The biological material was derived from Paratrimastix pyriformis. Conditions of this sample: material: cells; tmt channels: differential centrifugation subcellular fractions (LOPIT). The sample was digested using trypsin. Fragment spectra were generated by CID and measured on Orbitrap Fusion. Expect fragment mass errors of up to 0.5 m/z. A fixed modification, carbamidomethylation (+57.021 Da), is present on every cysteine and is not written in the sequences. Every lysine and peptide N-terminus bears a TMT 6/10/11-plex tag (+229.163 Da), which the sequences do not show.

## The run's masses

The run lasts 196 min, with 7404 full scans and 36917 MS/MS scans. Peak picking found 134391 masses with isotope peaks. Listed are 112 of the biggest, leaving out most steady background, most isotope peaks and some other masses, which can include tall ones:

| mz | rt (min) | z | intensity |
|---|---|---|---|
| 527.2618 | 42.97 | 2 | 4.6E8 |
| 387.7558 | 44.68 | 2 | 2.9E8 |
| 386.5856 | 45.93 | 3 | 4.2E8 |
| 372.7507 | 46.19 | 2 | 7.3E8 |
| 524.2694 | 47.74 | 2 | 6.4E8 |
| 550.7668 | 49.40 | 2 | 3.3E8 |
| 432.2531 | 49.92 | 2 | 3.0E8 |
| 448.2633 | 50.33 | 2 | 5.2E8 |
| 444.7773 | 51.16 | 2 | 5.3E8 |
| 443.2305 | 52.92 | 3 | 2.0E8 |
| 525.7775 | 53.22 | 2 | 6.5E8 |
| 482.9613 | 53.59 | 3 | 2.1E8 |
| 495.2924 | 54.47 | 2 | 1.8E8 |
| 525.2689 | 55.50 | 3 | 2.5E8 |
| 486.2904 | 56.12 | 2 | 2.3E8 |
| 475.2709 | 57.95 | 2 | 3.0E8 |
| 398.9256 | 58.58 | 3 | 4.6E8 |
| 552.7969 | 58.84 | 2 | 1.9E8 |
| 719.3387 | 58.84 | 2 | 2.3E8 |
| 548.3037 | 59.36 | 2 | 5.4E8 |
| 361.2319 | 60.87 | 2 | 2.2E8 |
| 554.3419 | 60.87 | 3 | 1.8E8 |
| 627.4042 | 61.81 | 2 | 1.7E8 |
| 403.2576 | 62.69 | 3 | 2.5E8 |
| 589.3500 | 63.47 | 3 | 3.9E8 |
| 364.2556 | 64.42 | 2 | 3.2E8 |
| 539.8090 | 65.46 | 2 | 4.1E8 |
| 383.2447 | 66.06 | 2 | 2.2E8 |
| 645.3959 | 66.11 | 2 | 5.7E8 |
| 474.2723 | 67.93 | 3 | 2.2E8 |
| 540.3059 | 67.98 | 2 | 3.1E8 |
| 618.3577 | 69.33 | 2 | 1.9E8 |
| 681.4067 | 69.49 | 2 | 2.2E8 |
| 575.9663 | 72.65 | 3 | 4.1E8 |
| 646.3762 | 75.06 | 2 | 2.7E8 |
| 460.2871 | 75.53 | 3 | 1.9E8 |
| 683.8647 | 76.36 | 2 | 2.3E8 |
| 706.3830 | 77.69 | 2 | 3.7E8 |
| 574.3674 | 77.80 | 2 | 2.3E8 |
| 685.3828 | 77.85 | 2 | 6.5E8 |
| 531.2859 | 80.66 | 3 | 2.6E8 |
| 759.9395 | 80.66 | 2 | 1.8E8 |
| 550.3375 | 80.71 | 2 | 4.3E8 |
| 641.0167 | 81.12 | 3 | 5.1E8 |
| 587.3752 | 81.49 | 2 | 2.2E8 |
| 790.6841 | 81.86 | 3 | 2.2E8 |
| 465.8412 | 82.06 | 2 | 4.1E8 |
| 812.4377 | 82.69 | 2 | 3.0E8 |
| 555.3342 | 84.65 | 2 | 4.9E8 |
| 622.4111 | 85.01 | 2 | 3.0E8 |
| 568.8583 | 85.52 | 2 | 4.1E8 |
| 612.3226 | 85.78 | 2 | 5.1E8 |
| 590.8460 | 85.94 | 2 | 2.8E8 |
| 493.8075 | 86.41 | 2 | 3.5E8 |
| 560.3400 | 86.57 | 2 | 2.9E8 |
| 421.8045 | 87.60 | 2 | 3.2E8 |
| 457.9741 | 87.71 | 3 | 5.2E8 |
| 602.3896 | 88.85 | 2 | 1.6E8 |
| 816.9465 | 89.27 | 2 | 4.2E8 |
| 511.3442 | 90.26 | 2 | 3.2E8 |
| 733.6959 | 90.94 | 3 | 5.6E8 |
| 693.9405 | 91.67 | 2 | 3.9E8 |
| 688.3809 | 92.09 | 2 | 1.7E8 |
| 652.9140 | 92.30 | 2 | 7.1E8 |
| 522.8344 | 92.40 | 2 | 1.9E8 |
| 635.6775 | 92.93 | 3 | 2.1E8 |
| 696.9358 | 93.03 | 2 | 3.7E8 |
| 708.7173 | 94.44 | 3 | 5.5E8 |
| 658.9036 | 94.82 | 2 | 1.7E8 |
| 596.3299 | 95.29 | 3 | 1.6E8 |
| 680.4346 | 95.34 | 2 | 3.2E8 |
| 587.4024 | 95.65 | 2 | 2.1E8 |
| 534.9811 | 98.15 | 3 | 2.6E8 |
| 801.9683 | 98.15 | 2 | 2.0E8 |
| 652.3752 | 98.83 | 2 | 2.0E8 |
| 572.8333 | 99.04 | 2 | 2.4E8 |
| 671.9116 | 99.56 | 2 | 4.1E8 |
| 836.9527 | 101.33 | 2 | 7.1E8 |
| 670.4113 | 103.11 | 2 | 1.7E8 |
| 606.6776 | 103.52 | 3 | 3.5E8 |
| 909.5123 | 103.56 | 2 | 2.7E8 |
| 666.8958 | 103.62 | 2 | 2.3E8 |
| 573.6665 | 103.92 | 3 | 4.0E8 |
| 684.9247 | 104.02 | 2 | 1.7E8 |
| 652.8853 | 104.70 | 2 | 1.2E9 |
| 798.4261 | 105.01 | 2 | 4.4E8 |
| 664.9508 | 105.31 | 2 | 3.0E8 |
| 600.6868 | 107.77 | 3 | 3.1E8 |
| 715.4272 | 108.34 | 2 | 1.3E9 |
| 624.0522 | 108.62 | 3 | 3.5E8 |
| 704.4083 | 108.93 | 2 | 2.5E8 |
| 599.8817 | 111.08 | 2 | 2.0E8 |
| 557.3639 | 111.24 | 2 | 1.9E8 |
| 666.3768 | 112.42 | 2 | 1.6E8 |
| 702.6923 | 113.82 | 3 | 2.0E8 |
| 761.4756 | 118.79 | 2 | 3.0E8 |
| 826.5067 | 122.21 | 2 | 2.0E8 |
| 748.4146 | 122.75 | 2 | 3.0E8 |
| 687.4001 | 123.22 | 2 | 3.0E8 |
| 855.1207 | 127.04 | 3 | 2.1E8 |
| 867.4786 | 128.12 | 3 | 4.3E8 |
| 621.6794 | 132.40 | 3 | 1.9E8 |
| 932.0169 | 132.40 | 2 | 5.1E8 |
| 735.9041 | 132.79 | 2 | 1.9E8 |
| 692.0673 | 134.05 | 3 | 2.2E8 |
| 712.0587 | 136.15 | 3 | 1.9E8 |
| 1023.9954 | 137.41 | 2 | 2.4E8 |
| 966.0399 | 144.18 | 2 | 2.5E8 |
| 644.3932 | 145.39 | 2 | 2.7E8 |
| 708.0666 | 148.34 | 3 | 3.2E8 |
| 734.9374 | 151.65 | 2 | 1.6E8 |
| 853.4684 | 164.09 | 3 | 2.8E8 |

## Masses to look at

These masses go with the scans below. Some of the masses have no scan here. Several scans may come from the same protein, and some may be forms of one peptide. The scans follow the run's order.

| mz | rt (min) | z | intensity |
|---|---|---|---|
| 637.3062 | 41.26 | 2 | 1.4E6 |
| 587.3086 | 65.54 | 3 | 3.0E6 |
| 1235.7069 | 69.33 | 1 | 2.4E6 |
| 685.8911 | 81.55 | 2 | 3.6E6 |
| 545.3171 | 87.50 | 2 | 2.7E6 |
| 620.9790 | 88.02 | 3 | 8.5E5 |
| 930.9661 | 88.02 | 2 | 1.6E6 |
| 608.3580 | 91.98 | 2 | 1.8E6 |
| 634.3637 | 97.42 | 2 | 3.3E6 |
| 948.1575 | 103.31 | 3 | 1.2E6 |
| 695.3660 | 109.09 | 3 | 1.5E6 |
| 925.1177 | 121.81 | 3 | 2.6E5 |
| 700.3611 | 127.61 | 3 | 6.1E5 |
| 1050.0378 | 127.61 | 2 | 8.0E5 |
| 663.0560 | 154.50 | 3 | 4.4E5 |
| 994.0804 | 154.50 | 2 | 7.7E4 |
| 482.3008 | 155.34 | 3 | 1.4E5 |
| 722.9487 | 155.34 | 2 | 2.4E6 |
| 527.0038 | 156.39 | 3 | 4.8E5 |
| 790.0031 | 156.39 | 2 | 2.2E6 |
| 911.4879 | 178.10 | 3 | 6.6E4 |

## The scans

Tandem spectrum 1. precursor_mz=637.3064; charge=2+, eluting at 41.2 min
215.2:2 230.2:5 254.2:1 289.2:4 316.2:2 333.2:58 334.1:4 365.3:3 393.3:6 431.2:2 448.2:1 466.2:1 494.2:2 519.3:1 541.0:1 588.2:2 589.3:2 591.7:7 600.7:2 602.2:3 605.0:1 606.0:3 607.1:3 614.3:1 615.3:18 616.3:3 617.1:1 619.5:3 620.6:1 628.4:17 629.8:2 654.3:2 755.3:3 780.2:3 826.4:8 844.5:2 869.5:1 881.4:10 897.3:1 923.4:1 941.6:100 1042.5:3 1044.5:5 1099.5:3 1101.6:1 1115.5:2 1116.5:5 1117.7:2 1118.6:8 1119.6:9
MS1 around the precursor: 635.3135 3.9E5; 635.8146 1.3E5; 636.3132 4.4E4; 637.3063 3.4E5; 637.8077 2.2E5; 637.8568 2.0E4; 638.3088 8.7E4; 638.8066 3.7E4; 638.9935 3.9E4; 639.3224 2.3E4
Explained peaks: 316.2 y3-NH3 | 333.2 y3 | 365.3 a1 | 393.3 b1 | 494.2 b2 | 602.2 y6-H2O | 628.4 precursor-H2O^2 | 654.3 b3 | 755.3 b4 | 780.2 y7 | 826.4 b5 | 881.4 y8 | 923.4 b6-H2O | 941.6 b6 | 1042.5 b7 | 1099.5 b8
Match: YTCTADTGR [99%]

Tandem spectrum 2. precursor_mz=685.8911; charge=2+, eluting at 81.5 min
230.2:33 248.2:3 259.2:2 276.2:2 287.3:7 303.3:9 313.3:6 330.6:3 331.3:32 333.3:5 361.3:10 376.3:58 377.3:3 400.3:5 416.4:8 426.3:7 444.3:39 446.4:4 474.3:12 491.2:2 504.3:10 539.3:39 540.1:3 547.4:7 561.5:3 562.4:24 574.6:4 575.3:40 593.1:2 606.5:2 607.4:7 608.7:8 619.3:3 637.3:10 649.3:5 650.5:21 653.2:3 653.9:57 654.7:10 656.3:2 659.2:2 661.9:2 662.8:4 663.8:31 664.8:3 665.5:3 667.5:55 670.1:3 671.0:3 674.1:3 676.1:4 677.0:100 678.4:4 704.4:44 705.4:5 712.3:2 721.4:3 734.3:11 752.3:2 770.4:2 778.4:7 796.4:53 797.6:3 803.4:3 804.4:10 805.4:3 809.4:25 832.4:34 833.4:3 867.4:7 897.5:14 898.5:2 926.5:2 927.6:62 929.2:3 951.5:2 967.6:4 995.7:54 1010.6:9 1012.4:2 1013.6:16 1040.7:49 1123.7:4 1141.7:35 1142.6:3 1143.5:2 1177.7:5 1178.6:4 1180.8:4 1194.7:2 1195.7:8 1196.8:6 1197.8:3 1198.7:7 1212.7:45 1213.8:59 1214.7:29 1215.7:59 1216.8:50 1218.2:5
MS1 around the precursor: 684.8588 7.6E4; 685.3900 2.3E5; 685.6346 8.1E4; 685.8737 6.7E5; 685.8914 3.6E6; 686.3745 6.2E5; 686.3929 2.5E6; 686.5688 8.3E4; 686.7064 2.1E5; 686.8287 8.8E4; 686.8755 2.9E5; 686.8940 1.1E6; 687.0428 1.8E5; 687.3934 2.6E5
Explained peaks: 303.3 a1 | 331.3 b1 | 376.3 y1 | 377.3 y1 iso1 | 416.4 a2 | 426.3 b2-H2O | 444.3 b2 | 539.3 y2 | 540.1 y2 iso1 | 547.4 a3 | 575.3 b3 | 650.5 y3-NH3 | 667.5 y3 | 677.0 precursor-H2O^2 | 704.4 b4 | 705.4 b4 iso1 | 778.4 y4-H2O | 796.4 y4 | 797.6 y4 iso1 | 804.4 a5 | 832.4 b5 | 833.4 b5 iso1 | 927.6 y5 | 967.6 a6 | 995.7 b6 | 1040.7 y6
Match: TLMEQYK [99%]

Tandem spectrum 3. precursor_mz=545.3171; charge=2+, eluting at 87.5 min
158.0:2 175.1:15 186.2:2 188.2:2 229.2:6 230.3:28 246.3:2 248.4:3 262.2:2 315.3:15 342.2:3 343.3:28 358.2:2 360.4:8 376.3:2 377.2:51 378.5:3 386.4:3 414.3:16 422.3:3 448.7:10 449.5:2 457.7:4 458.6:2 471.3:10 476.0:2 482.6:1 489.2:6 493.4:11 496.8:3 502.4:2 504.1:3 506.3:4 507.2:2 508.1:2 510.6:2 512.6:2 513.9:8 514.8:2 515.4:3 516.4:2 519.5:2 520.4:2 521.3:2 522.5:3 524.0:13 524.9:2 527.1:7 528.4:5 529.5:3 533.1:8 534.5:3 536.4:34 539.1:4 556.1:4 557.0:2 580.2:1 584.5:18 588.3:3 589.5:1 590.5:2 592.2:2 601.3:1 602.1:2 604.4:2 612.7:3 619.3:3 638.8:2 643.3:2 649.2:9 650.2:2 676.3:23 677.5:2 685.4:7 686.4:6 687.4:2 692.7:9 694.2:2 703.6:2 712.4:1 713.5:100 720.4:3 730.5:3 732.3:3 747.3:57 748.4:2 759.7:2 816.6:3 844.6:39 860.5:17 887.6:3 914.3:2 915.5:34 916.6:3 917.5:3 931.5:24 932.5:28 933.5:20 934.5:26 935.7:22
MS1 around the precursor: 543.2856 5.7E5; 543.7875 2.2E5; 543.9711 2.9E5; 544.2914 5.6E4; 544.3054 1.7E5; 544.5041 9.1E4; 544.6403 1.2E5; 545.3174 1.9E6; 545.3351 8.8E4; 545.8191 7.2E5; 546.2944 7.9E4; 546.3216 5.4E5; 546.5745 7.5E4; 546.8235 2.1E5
Explained peaks: 175.1 y1 | 229.2 y2-NH3 | 246.3 y2 | 315.3 a1 | 343.3 b1 | 377.2 y3 | 414.3 b2 | 471.3 b3 | 506.3 y4 | 507.2 y4 iso1 | 536.4 precursor-H2O^2 | 584.5 b4 | 619.3 y5 | 676.3 y6 | 677.5 y6 iso1 | 713.5 b5 | 730.5 y7-NH3 | 747.3 y7 | 748.4 y7 iso1 | 816.6 a6 | 844.6 b6 | 887.6 a7 | 915.5 b7 | 916.6 b7 iso1
Match: LAGLEMAR [99%]

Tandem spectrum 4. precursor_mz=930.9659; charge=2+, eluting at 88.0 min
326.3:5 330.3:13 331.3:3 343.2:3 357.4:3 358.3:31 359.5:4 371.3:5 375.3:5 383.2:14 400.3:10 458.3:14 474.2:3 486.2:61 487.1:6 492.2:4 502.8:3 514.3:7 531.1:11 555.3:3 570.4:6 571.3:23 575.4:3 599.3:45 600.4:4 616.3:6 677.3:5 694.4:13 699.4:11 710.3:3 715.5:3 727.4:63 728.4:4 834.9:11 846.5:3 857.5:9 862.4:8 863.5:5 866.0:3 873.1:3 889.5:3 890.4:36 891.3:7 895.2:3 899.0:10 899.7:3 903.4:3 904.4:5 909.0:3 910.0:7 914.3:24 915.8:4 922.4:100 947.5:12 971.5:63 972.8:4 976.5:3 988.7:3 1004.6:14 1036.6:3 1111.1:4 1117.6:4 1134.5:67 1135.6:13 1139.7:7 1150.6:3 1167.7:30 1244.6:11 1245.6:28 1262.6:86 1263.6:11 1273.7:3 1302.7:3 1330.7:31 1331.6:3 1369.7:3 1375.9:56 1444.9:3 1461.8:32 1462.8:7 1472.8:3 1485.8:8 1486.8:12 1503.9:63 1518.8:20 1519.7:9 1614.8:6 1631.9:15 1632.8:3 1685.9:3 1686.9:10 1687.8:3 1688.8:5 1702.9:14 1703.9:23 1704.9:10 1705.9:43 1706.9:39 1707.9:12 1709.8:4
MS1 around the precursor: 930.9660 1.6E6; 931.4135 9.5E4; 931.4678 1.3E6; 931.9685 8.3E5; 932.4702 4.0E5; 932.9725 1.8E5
Explained peaks: 326.3 y3-NH3 | 330.3 a1 | 343.2 y3 | 358.3 b1 | 383.2 y4-NH3 | 400.3 y4 | 458.3 a2 | 486.2 b2 or y9^2 | 514.3 y5-NH3 | 531.1 y5 | 571.3 a3 | 599.3 b3 | 600.4 b3 iso1 | 677.3 y6-NH3 | 694.4 y6 | 699.4 a4 | 727.4 b4 | 728.4 b4 iso1 | 857.5 y7 | 890.4 b5 | 891.3 b5 iso1 | 914.3 y8 | 922.4 precursor-H2O^2 | 947.5 b6 | 971.5 y9 | 1004.6 b7 | 1117.6 y10-NH3 | 1134.5 y10 | 1135.6 y10 iso1 | 1139.7 a8 | 1150.6 b8-NH3 | 1167.7 b8 | 1244.6 y11-H2O | 1245.6 y11-NH3 | 1262.6 y11 | 1263.6 y11 iso1 | 1330.7 b9 | 1331.6 b9 iso1 | 1375.9 y12 | 1461.8 b10 | 1462.8 b10 iso1 | 1485.8 y13-H2O | 1486.8 y13-NH3 | 1503.9 y13 | 1518.8 b11 | 1519.7 b11 iso1 | 1686.9 b13 | 1687.8 b13 iso1
Match: QQIQYGGYYMGPAR [99%]

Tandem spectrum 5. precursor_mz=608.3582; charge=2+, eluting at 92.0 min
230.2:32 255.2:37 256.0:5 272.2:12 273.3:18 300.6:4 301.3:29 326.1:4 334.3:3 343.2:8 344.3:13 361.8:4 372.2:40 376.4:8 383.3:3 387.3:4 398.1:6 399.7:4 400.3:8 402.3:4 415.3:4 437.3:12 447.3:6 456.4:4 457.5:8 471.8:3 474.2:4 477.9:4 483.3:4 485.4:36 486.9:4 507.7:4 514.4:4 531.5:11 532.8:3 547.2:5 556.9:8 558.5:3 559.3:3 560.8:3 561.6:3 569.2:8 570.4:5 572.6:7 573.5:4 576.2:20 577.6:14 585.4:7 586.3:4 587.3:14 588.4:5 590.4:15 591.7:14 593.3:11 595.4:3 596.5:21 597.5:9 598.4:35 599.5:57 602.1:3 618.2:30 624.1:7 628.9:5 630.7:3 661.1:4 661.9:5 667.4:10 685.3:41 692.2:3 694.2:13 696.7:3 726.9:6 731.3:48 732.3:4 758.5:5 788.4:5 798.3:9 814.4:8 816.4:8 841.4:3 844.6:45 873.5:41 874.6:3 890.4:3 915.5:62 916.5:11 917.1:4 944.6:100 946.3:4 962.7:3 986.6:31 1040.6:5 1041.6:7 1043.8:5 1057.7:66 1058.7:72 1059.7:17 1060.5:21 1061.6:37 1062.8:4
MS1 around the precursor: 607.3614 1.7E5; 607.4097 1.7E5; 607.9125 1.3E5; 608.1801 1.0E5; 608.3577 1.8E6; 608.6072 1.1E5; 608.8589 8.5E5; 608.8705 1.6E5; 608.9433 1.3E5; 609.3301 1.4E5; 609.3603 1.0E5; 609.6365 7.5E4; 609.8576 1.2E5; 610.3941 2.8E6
Explained peaks: 255.2 y2-NH3 | 272.2 y2 | 273.3 a1 | 301.3 b1 | 343.2 y3 | 344.3 a2 | 372.2 b2 | 383.3 y4-NH3 | 400.3 y4 | 485.4 b3 | 598.4 b4 | 599.5 precursor-H2O^2 | 618.2 y6 | 667.4 b5-H2O | 685.3 b5 | 731.3 y7 | 732.3 y7 iso1 | 816.4 b6 | 844.6 y8 | 873.5 b7 | 874.6 b7 iso1 | 915.5 y9 | 916.5 y9 iso1 | 944.6 b8 | 1041.6 b9
Match: AALLSMGAPR [99%]

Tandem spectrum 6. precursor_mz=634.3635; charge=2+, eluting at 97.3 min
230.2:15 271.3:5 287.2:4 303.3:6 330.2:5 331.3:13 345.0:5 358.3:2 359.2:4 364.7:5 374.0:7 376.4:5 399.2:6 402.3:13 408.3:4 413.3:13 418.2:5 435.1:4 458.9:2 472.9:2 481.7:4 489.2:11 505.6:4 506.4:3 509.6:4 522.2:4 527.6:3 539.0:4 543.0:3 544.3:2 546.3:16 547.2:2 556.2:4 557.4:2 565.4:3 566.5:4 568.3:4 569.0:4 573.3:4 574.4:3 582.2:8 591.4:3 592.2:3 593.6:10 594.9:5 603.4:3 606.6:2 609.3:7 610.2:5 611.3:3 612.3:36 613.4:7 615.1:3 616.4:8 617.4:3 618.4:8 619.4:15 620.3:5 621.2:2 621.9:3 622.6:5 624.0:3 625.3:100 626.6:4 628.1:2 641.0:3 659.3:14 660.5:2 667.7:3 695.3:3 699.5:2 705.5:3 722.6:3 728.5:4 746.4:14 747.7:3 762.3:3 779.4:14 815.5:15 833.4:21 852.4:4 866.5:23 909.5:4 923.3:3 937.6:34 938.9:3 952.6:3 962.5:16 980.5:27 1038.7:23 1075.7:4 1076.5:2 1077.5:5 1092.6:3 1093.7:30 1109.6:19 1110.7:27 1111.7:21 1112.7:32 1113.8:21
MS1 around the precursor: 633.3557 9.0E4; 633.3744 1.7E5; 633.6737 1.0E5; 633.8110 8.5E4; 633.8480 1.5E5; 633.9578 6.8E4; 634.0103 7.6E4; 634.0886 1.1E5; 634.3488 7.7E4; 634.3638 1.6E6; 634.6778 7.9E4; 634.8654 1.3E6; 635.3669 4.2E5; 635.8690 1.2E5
Explained peaks: 331.3 b1 | 402.3 b2 | 418.2 y3-NH3 | 489.2 b3 | 522.2 y4 | 546.3 b4 | 547.2 b4 iso1 | 591.4 y5-H2O | 609.3 y5 | 625.3 precursor-H2O^2 | 659.3 b5 | 660.5 b5 iso1 | 728.5 b6-H2O | 746.4 b6 | 779.4 y7 | 815.5 b7-H2O | 833.4 b7 | 866.5 y8 | 937.6 y9 | 962.5 b8-H2O | 980.5 b8 | 1093.7 b9
Match: TASGLSSFLR [99%]

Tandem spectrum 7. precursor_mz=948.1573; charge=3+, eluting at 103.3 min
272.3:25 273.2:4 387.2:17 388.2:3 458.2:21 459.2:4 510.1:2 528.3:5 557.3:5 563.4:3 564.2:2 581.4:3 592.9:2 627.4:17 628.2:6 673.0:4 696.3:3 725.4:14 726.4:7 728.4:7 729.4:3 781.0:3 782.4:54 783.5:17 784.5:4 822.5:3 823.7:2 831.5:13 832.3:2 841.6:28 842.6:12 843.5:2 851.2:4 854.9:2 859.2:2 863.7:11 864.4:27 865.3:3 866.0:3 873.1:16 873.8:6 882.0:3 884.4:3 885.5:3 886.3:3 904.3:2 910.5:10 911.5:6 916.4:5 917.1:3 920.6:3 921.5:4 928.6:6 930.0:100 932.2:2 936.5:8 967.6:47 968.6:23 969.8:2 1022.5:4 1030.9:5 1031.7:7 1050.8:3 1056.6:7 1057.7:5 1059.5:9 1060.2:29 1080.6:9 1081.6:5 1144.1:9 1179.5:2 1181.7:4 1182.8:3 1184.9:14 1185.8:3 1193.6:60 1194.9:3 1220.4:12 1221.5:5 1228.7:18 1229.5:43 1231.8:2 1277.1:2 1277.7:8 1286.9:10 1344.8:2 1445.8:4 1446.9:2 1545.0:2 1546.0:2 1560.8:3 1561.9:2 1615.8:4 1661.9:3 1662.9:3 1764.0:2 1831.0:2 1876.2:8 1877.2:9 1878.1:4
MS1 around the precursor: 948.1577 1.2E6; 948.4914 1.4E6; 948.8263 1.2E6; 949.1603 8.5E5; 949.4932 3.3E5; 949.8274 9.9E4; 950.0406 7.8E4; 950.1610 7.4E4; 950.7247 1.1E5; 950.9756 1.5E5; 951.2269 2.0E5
Explained peaks: 272.3 y2 | 387.2 y3 | 388.2 y3 iso1 | 458.2 y4 | 459.2 y4 iso1 | 557.3 y5 | 627.4 b4 | 725.4 y7 | 726.4 y7 iso1 | 781.0 b12^2 | 782.4 y8 | 783.5 y8 iso1 | 831.5 b13^2 | 841.6 b6 | 842.6 b6 iso1 | 873.1 b14-H2O^2 | 882.0 b14^2 | 910.5 y9 | 928.6 b7 | 930.0 b15-H2O^2 or b15-NH3^2 | 967.6 y10 | 968.6 y10 iso1 | 1056.6 b8 | 1057.7 b8 iso1 | 1059.5 b18^2 | 1080.6 y11 | 1081.6 y11 iso1 | 1181.7 y12 | 1182.8 y12 iso1 | 1228.7 b22^2 | 1344.8 b10 | 1445.8 b11 | 1446.9 b11 iso1 | 1560.8 b12 | 1561.9 b12 iso1 | 1661.9 b13 | 1876.2 b15 | 1877.2 b15 iso1
Match: VQAVTLSQQCTDTTIGQGPAVADPR [99%]

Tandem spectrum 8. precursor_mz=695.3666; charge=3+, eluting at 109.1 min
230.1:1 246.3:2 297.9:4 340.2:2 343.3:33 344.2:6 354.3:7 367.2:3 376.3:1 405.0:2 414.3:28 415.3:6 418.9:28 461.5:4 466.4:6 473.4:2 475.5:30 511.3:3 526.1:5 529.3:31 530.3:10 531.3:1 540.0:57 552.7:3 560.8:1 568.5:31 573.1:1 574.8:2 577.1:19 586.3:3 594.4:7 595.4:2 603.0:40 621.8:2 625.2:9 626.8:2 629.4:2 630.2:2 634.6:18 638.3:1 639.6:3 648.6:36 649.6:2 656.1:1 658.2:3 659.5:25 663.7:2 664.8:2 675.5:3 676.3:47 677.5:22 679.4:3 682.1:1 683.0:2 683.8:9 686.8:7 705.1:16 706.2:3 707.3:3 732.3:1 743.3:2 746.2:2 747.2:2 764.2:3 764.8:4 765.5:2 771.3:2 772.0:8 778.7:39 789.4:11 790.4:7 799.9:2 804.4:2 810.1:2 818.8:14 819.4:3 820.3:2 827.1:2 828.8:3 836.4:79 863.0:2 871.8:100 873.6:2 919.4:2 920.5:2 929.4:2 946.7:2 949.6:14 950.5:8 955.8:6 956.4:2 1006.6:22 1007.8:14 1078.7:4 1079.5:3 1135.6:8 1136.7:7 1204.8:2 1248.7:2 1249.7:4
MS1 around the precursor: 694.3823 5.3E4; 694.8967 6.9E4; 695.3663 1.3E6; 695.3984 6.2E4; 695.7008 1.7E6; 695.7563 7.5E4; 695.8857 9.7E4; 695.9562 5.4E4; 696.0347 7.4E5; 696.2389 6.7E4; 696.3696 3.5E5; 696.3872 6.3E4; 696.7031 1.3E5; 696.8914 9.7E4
Explained peaks: 343.3 y3 | 354.3 b4^2 | 367.2 b1 | 414.3 y4 | 415.3 y4 iso1 | 418.9 b5^2 | 475.5 y8^2 or b6^2 | 511.3 y5-H2O | 529.3 y5 | 530.3 y5 iso1 | 540.0 b7^2 | 568.5 b8^2 or y10^2 | 594.4 b3 | 595.4 b3 iso1 | 625.2 y11^2 | 648.6 b9^2 | 676.3 y6 | 705.1 b10^2 | 778.7 b11^2 | 789.4 y7 | 790.4 y7 iso1 | 819.4 b5-NH3 | 836.4 b5 or b12^2 | 871.8 b13^2 | 949.6 b6 or y8 | 1006.6 y9 | 1078.7 b7 | 1079.5 b7 iso1 | 1135.6 b8 | 1136.7 b8 iso1
Match: HVQLELEGCLFDAPAR [99%]

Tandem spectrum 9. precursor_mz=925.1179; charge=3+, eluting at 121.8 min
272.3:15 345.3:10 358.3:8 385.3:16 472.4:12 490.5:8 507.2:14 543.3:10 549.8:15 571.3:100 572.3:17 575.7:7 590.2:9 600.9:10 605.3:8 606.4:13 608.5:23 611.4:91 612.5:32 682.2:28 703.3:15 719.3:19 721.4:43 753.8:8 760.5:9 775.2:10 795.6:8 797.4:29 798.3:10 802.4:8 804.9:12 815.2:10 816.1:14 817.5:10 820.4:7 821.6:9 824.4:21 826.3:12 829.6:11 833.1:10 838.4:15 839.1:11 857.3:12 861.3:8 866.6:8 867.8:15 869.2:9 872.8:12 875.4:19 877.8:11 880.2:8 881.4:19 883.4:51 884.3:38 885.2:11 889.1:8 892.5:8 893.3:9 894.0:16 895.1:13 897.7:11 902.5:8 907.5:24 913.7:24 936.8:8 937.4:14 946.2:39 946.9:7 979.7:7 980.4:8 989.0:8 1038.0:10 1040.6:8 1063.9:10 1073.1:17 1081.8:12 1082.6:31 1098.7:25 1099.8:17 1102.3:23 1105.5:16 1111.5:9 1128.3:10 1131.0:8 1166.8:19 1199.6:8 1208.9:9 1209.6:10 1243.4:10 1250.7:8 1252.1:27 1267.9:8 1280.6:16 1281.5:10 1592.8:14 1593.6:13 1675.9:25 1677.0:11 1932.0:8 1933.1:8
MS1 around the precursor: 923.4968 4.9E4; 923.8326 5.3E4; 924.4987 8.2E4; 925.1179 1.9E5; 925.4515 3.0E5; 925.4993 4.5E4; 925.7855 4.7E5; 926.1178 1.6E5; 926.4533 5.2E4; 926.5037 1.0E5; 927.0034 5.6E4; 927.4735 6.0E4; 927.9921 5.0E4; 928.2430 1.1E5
Explained peaks: 272.3 y2 | 385.3 y3 | 472.4 b2 | 543.3 a3 | 549.8 y10^2 | 571.3 b3 | 572.3 b3 iso1 | 611.4 y5 | 612.5 y5 iso1 | 682.2 y6 | 753.8 y13^2 | 795.6 y14-H2O^2 | 797.4 y7 | 798.3 y7 iso1 | 804.9 y14^2 | 829.6 b14-H2O^2 | 838.4 b14^2 | 869.2 y15^2 | 883.4 b7 | 897.7 y16^2 | 946.2 y17^2 | 989.0 b17^2 | 1073.1 b19-H2O^2 | 1098.7 y10 | 1099.8 y10 iso1 | 1102.3 y21^2 | 1131.0 b20^2 | 1199.6 y11 | 1250.7 b11-NH3 | 1675.9 b14 | 1677.0 b14 iso1
Match: ELVPGSAPGETCM(ox)TPGFDAPELPR [99%]

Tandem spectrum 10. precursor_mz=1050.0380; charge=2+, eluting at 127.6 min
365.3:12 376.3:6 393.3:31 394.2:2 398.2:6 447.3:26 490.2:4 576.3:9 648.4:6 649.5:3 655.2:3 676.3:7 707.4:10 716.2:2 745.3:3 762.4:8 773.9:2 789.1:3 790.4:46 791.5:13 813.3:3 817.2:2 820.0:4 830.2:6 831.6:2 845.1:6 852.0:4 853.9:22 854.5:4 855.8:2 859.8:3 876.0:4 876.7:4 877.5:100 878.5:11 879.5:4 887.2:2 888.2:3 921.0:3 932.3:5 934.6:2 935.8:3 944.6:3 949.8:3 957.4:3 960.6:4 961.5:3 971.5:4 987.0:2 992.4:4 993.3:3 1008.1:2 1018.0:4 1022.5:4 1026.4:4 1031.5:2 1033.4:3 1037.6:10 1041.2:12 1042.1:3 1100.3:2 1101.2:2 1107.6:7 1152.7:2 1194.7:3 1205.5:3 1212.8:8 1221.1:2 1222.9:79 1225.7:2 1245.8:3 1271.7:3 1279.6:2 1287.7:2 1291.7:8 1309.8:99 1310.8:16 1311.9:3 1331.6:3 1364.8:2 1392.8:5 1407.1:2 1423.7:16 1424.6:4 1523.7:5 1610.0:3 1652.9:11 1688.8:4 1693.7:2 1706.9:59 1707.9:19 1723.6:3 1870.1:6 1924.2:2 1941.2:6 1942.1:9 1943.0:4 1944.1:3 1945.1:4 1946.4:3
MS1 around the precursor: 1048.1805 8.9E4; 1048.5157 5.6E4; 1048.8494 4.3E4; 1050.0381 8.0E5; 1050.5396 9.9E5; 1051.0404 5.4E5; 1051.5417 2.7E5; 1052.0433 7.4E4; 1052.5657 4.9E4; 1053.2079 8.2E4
Explained peaks: 365.3 a1 | 376.3 y1 | 393.3 b1 | 394.2 b1 iso1 | 447.3 y2 | 490.2 b2 | 576.3 y3 | 648.4 a3 | 676.3 b3 | 707.4 y4 | 762.4 a4 | 790.4 b4 | 791.5 b4 iso1 | 853.9 y13^2 | 877.5 y6 | 878.5 y6 iso1 | 992.4 y7 | 993.3 y7 iso1 | 1022.5 a6 | 1031.5 y8-H2O | 1041.2 precursor-H2O^2 | 1107.6 b7 | 1212.8 y9 | 1222.9 b8 | 1279.6 b9 | 1291.7 y10-H2O | 1309.8 y10 | 1310.8 y10 iso1 | 1392.8 b10 | 1423.7 y11 | 1424.6 y11 iso1 | 1523.7 b11 | 1652.9 b12 | 1688.8 y13-H2O | 1706.9 y13 | 1707.9 y13 iso1
Match: YPWNPYGDGLMEAK [99%]

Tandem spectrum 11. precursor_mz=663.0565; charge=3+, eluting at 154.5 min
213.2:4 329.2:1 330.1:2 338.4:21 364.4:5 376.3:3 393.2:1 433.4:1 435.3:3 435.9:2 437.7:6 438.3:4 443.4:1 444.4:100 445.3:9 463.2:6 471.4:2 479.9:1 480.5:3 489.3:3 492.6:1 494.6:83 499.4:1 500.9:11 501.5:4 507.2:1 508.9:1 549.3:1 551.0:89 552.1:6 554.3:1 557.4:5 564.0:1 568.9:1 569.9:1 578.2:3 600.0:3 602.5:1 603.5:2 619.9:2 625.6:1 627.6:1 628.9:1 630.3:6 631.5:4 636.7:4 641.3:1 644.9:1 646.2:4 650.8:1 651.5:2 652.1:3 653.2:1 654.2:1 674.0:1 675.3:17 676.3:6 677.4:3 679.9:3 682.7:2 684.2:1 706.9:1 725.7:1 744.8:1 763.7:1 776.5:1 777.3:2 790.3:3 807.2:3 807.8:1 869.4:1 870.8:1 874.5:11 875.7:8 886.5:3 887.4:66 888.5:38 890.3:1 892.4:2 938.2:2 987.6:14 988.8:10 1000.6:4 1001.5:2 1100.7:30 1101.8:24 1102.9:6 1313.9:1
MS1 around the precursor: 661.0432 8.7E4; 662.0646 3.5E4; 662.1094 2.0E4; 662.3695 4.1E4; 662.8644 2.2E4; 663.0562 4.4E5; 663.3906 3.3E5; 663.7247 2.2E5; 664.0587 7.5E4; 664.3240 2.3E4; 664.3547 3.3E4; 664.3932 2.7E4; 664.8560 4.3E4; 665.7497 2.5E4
Explained peaks: 338.4 y4^2 | 376.3 y1 | 444.4 y6^2 | 463.2 y2 | 489.3 a3 | 494.6 b7^2 | 500.9 y7^2 | 551.0 b8^2 | 557.4 y8^2 | 578.2 y3 | 630.3 b4 | 675.3 y4 | 676.3 y4 iso1 | 790.3 y5 | 874.5 b6 | 887.4 y6 | 888.5 y6 iso1 | 987.6 b7 | 1000.6 y7 | 1001.5 y7 iso1 | 1100.7 b8 | 1101.8 b8 iso1
Match: SLSLPFILPDPDSK [99%]

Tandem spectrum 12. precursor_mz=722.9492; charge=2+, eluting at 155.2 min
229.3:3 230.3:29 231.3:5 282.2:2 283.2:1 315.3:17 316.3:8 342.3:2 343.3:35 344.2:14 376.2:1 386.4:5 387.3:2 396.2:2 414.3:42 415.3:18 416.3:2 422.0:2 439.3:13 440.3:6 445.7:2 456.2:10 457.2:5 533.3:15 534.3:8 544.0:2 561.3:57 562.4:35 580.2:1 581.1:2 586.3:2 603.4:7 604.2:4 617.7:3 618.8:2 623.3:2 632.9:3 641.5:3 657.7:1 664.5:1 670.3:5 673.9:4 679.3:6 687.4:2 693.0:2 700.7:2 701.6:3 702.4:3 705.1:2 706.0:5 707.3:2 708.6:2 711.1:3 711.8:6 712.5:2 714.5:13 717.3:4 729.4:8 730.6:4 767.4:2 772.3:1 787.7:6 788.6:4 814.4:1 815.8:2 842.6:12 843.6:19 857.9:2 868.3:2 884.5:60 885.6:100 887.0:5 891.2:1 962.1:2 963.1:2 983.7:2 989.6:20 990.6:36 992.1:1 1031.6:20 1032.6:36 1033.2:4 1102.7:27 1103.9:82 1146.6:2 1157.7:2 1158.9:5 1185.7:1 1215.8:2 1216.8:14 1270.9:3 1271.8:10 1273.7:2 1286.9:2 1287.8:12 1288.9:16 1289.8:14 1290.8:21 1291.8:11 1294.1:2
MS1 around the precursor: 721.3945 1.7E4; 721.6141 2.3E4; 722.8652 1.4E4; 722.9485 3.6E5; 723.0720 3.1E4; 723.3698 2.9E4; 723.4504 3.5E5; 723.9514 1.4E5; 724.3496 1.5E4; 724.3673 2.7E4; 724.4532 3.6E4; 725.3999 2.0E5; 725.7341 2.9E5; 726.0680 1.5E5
Explained peaks: 315.3 a1 | 343.3 b1 | 386.4 a2 | 396.2 b2-H2O | 414.3 b2 | 439.3 y4-NH3 | 456.2 y4 | 533.3 a3 | 561.3 b3 | 603.4 y5 | 729.4 b5 | 730.6 b5 iso1 | 842.6 b6 | 884.5 y8 | 989.6 b7 | 1031.6 y9 | 1102.7 y10 | 1270.9 b10
Match: IAFPALFPALR [99%]

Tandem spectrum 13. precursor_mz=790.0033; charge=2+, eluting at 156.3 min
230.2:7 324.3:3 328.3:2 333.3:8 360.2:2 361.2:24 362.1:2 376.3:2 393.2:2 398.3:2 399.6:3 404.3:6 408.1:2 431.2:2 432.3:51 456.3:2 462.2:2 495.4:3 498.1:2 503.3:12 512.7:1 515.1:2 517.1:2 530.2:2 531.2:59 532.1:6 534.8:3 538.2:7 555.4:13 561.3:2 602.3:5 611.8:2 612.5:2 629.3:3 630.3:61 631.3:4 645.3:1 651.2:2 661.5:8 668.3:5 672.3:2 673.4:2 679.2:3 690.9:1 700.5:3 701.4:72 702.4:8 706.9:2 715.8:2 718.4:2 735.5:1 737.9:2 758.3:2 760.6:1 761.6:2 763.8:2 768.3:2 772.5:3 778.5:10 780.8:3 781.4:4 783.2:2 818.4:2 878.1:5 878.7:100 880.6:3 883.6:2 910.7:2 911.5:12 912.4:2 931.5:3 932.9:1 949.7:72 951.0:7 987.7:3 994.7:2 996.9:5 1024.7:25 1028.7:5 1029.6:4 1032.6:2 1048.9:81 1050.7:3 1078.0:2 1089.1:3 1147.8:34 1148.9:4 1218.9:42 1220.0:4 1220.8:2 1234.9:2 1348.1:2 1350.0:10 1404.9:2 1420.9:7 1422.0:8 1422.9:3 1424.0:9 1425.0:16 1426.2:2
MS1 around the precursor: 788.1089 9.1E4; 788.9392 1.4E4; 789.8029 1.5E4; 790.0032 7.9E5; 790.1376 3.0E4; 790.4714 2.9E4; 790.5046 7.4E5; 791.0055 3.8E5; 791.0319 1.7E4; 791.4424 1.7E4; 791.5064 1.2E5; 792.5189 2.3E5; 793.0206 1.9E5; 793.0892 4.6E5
Explained peaks: 328.3 y3-NH3 | 333.3 a1 | 361.2 b1 | 362.1 b1 iso1 | 404.3 a2 | 432.3 b2 | 503.3 a3 | 531.2 b3 | 532.1 b3 iso1 | 555.4 y5 | 602.3 a4 | 630.3 b4 | 631.3 b4 iso1 | 668.3 y6 | 673.4 a5 | 701.4 b5 | 702.4 b5 iso1 | 878.7 y8 | 911.5 b7 | 912.4 b7 iso1 | 949.7 y9 | 1024.7 b8 | 1048.9 y10 | 1147.8 y11 | 1148.9 y11 iso1 | 1218.9 y12 | 1220.0 y12 iso1 | 1234.9 b10
Match: MAVVAPILPLLGR [99%]

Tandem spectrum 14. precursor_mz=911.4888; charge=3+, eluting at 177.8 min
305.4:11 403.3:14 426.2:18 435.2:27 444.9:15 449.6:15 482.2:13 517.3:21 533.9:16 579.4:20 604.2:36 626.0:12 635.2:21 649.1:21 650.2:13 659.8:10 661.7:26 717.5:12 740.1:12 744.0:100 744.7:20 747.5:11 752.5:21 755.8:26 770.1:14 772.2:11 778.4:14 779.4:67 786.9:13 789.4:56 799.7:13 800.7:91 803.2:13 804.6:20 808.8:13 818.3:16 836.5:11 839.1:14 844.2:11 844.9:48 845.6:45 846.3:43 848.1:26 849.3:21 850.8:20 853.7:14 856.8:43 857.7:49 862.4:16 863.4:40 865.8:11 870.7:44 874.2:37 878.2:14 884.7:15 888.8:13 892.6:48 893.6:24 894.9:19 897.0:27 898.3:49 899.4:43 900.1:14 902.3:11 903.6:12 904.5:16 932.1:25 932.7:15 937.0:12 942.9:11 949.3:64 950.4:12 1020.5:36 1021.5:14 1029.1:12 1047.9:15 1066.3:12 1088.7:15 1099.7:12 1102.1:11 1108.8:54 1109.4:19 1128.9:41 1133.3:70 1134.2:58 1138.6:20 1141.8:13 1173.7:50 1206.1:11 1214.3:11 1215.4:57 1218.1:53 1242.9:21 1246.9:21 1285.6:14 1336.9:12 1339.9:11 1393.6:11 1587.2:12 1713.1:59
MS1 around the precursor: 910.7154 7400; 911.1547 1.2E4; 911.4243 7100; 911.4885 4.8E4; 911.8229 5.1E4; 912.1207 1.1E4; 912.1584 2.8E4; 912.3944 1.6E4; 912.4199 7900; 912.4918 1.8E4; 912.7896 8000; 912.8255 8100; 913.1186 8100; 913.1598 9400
Explained peaks: 403.3 y3 | 517.3 y4 | 604.2 y5 | 744.0 b12^2 | 779.4 b5 | 789.4 y7 | 800.7 b13^2 | 848.1 b14-H2O^2 | 856.8 b14^2 | 892.6 b15^2 | 949.3 y8 | 950.4 y8 iso1 | 1020.5 y9 | 1021.5 y9 iso1 | 1099.7 b19-H2O^2 | 1108.8 b19^2 | 1133.3 y10 | 1134.2 y10 iso1 | 1206.1 b21-H2O^2 | 1215.4 b21^2 | 1393.6 y12 | 1713.1 b14
Match: PLLLLSEADSAFLIACGQSNVER [99%]

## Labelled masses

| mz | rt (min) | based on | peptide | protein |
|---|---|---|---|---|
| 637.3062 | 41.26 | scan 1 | YTCTADTGR | F-box domain-containing protein (A0ABQ8UMQ5) |
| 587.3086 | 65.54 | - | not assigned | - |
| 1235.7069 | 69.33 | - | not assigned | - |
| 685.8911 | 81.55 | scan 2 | TLMEQYK | non-specific serine/threonine protein kinase (A0ABQ8U8A2) |
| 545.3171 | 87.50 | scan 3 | LAGLEMAR | non-specific serine/threonine protein kinase (A0ABQ8U8A2) |
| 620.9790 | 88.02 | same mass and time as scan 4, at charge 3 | QQIQYGGYYMGPAR | F-box domain-containing protein (A0ABQ8UMQ5) |
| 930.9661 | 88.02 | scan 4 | QQIQYGGYYMGPAR | F-box domain-containing protein (A0ABQ8UMQ5) |
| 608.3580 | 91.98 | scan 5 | AALLSMGAPR | Nicastrin (A0ABQ8UHS9) |
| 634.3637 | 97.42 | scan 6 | TASGLSSFLR | non-specific serine/threonine protein kinase (A0ABQ8U8A2) |
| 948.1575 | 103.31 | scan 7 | VQAVTLSQQCTDTTIGQGPAVADPR | F-box domain-containing protein (A0ABQ8UMQ5) |
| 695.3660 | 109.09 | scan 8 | HVQLELEGCLFDAPAR | F-box domain-containing protein (A0ABQ8UMQ5) |
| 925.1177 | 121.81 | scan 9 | ELVPGSAPGETCM(ox)TPGFDAPELPR | non-specific serine/threonine protein kinase (A0ABQ8U8A2) |
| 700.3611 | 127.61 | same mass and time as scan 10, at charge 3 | YPWNPYGDGLMEAK | Nicastrin (A0ABQ8UHS9) |
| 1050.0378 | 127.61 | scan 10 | YPWNPYGDGLMEAK | Nicastrin (A0ABQ8UHS9) |
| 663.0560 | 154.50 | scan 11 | SLSLPFILPDPDSK | F-box domain-containing protein (A0ABQ8UMQ5) |
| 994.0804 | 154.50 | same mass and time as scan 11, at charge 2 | SLSLPFILPDPDSK | F-box domain-containing protein (A0ABQ8UMQ5) |
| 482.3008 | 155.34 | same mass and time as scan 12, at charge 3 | IAFPALFPALR | non-specific serine/threonine protein kinase (A0ABQ8U8A2) |
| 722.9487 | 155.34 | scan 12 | IAFPALFPALR | non-specific serine/threonine protein kinase (A0ABQ8U8A2) |
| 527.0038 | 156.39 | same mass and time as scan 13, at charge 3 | MAVVAPILPLLGR | F-box domain-containing protein (A0ABQ8UMQ5) |
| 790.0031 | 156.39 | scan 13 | MAVVAPILPLLGR | F-box domain-containing protein (A0ABQ8UMQ5) |
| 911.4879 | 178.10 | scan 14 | PLLLLSEADSAFLIACGQSNVER | Nicastrin (A0ABQ8UHS9) |

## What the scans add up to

- Scans 1, 4, 7, 8, 11 and 13: 6 peptides of F-box domain-containing protein (PAPYR_3496, A0ABQ8UMQ5). These scans cover residues 213-235, 304-316, 384-397, 628-652 and 780-795 of its 845 residues.
- Scans 2, 3, 6, 9 and 12: 5 peptides of non-specific serine/threonine protein kinase (PAPYR_9450, A0ABQ8U8A2). These scans cover residues 419-435, 510-520 and 811-842 of its 923 residues.
- Scans 5, 10 and 14: 3 peptides of Nicastrin (PAPYR_5294, A0ABQ8UHS9). These scans cover residues 137-150, 154-176 and 444-453 of its 644 residues.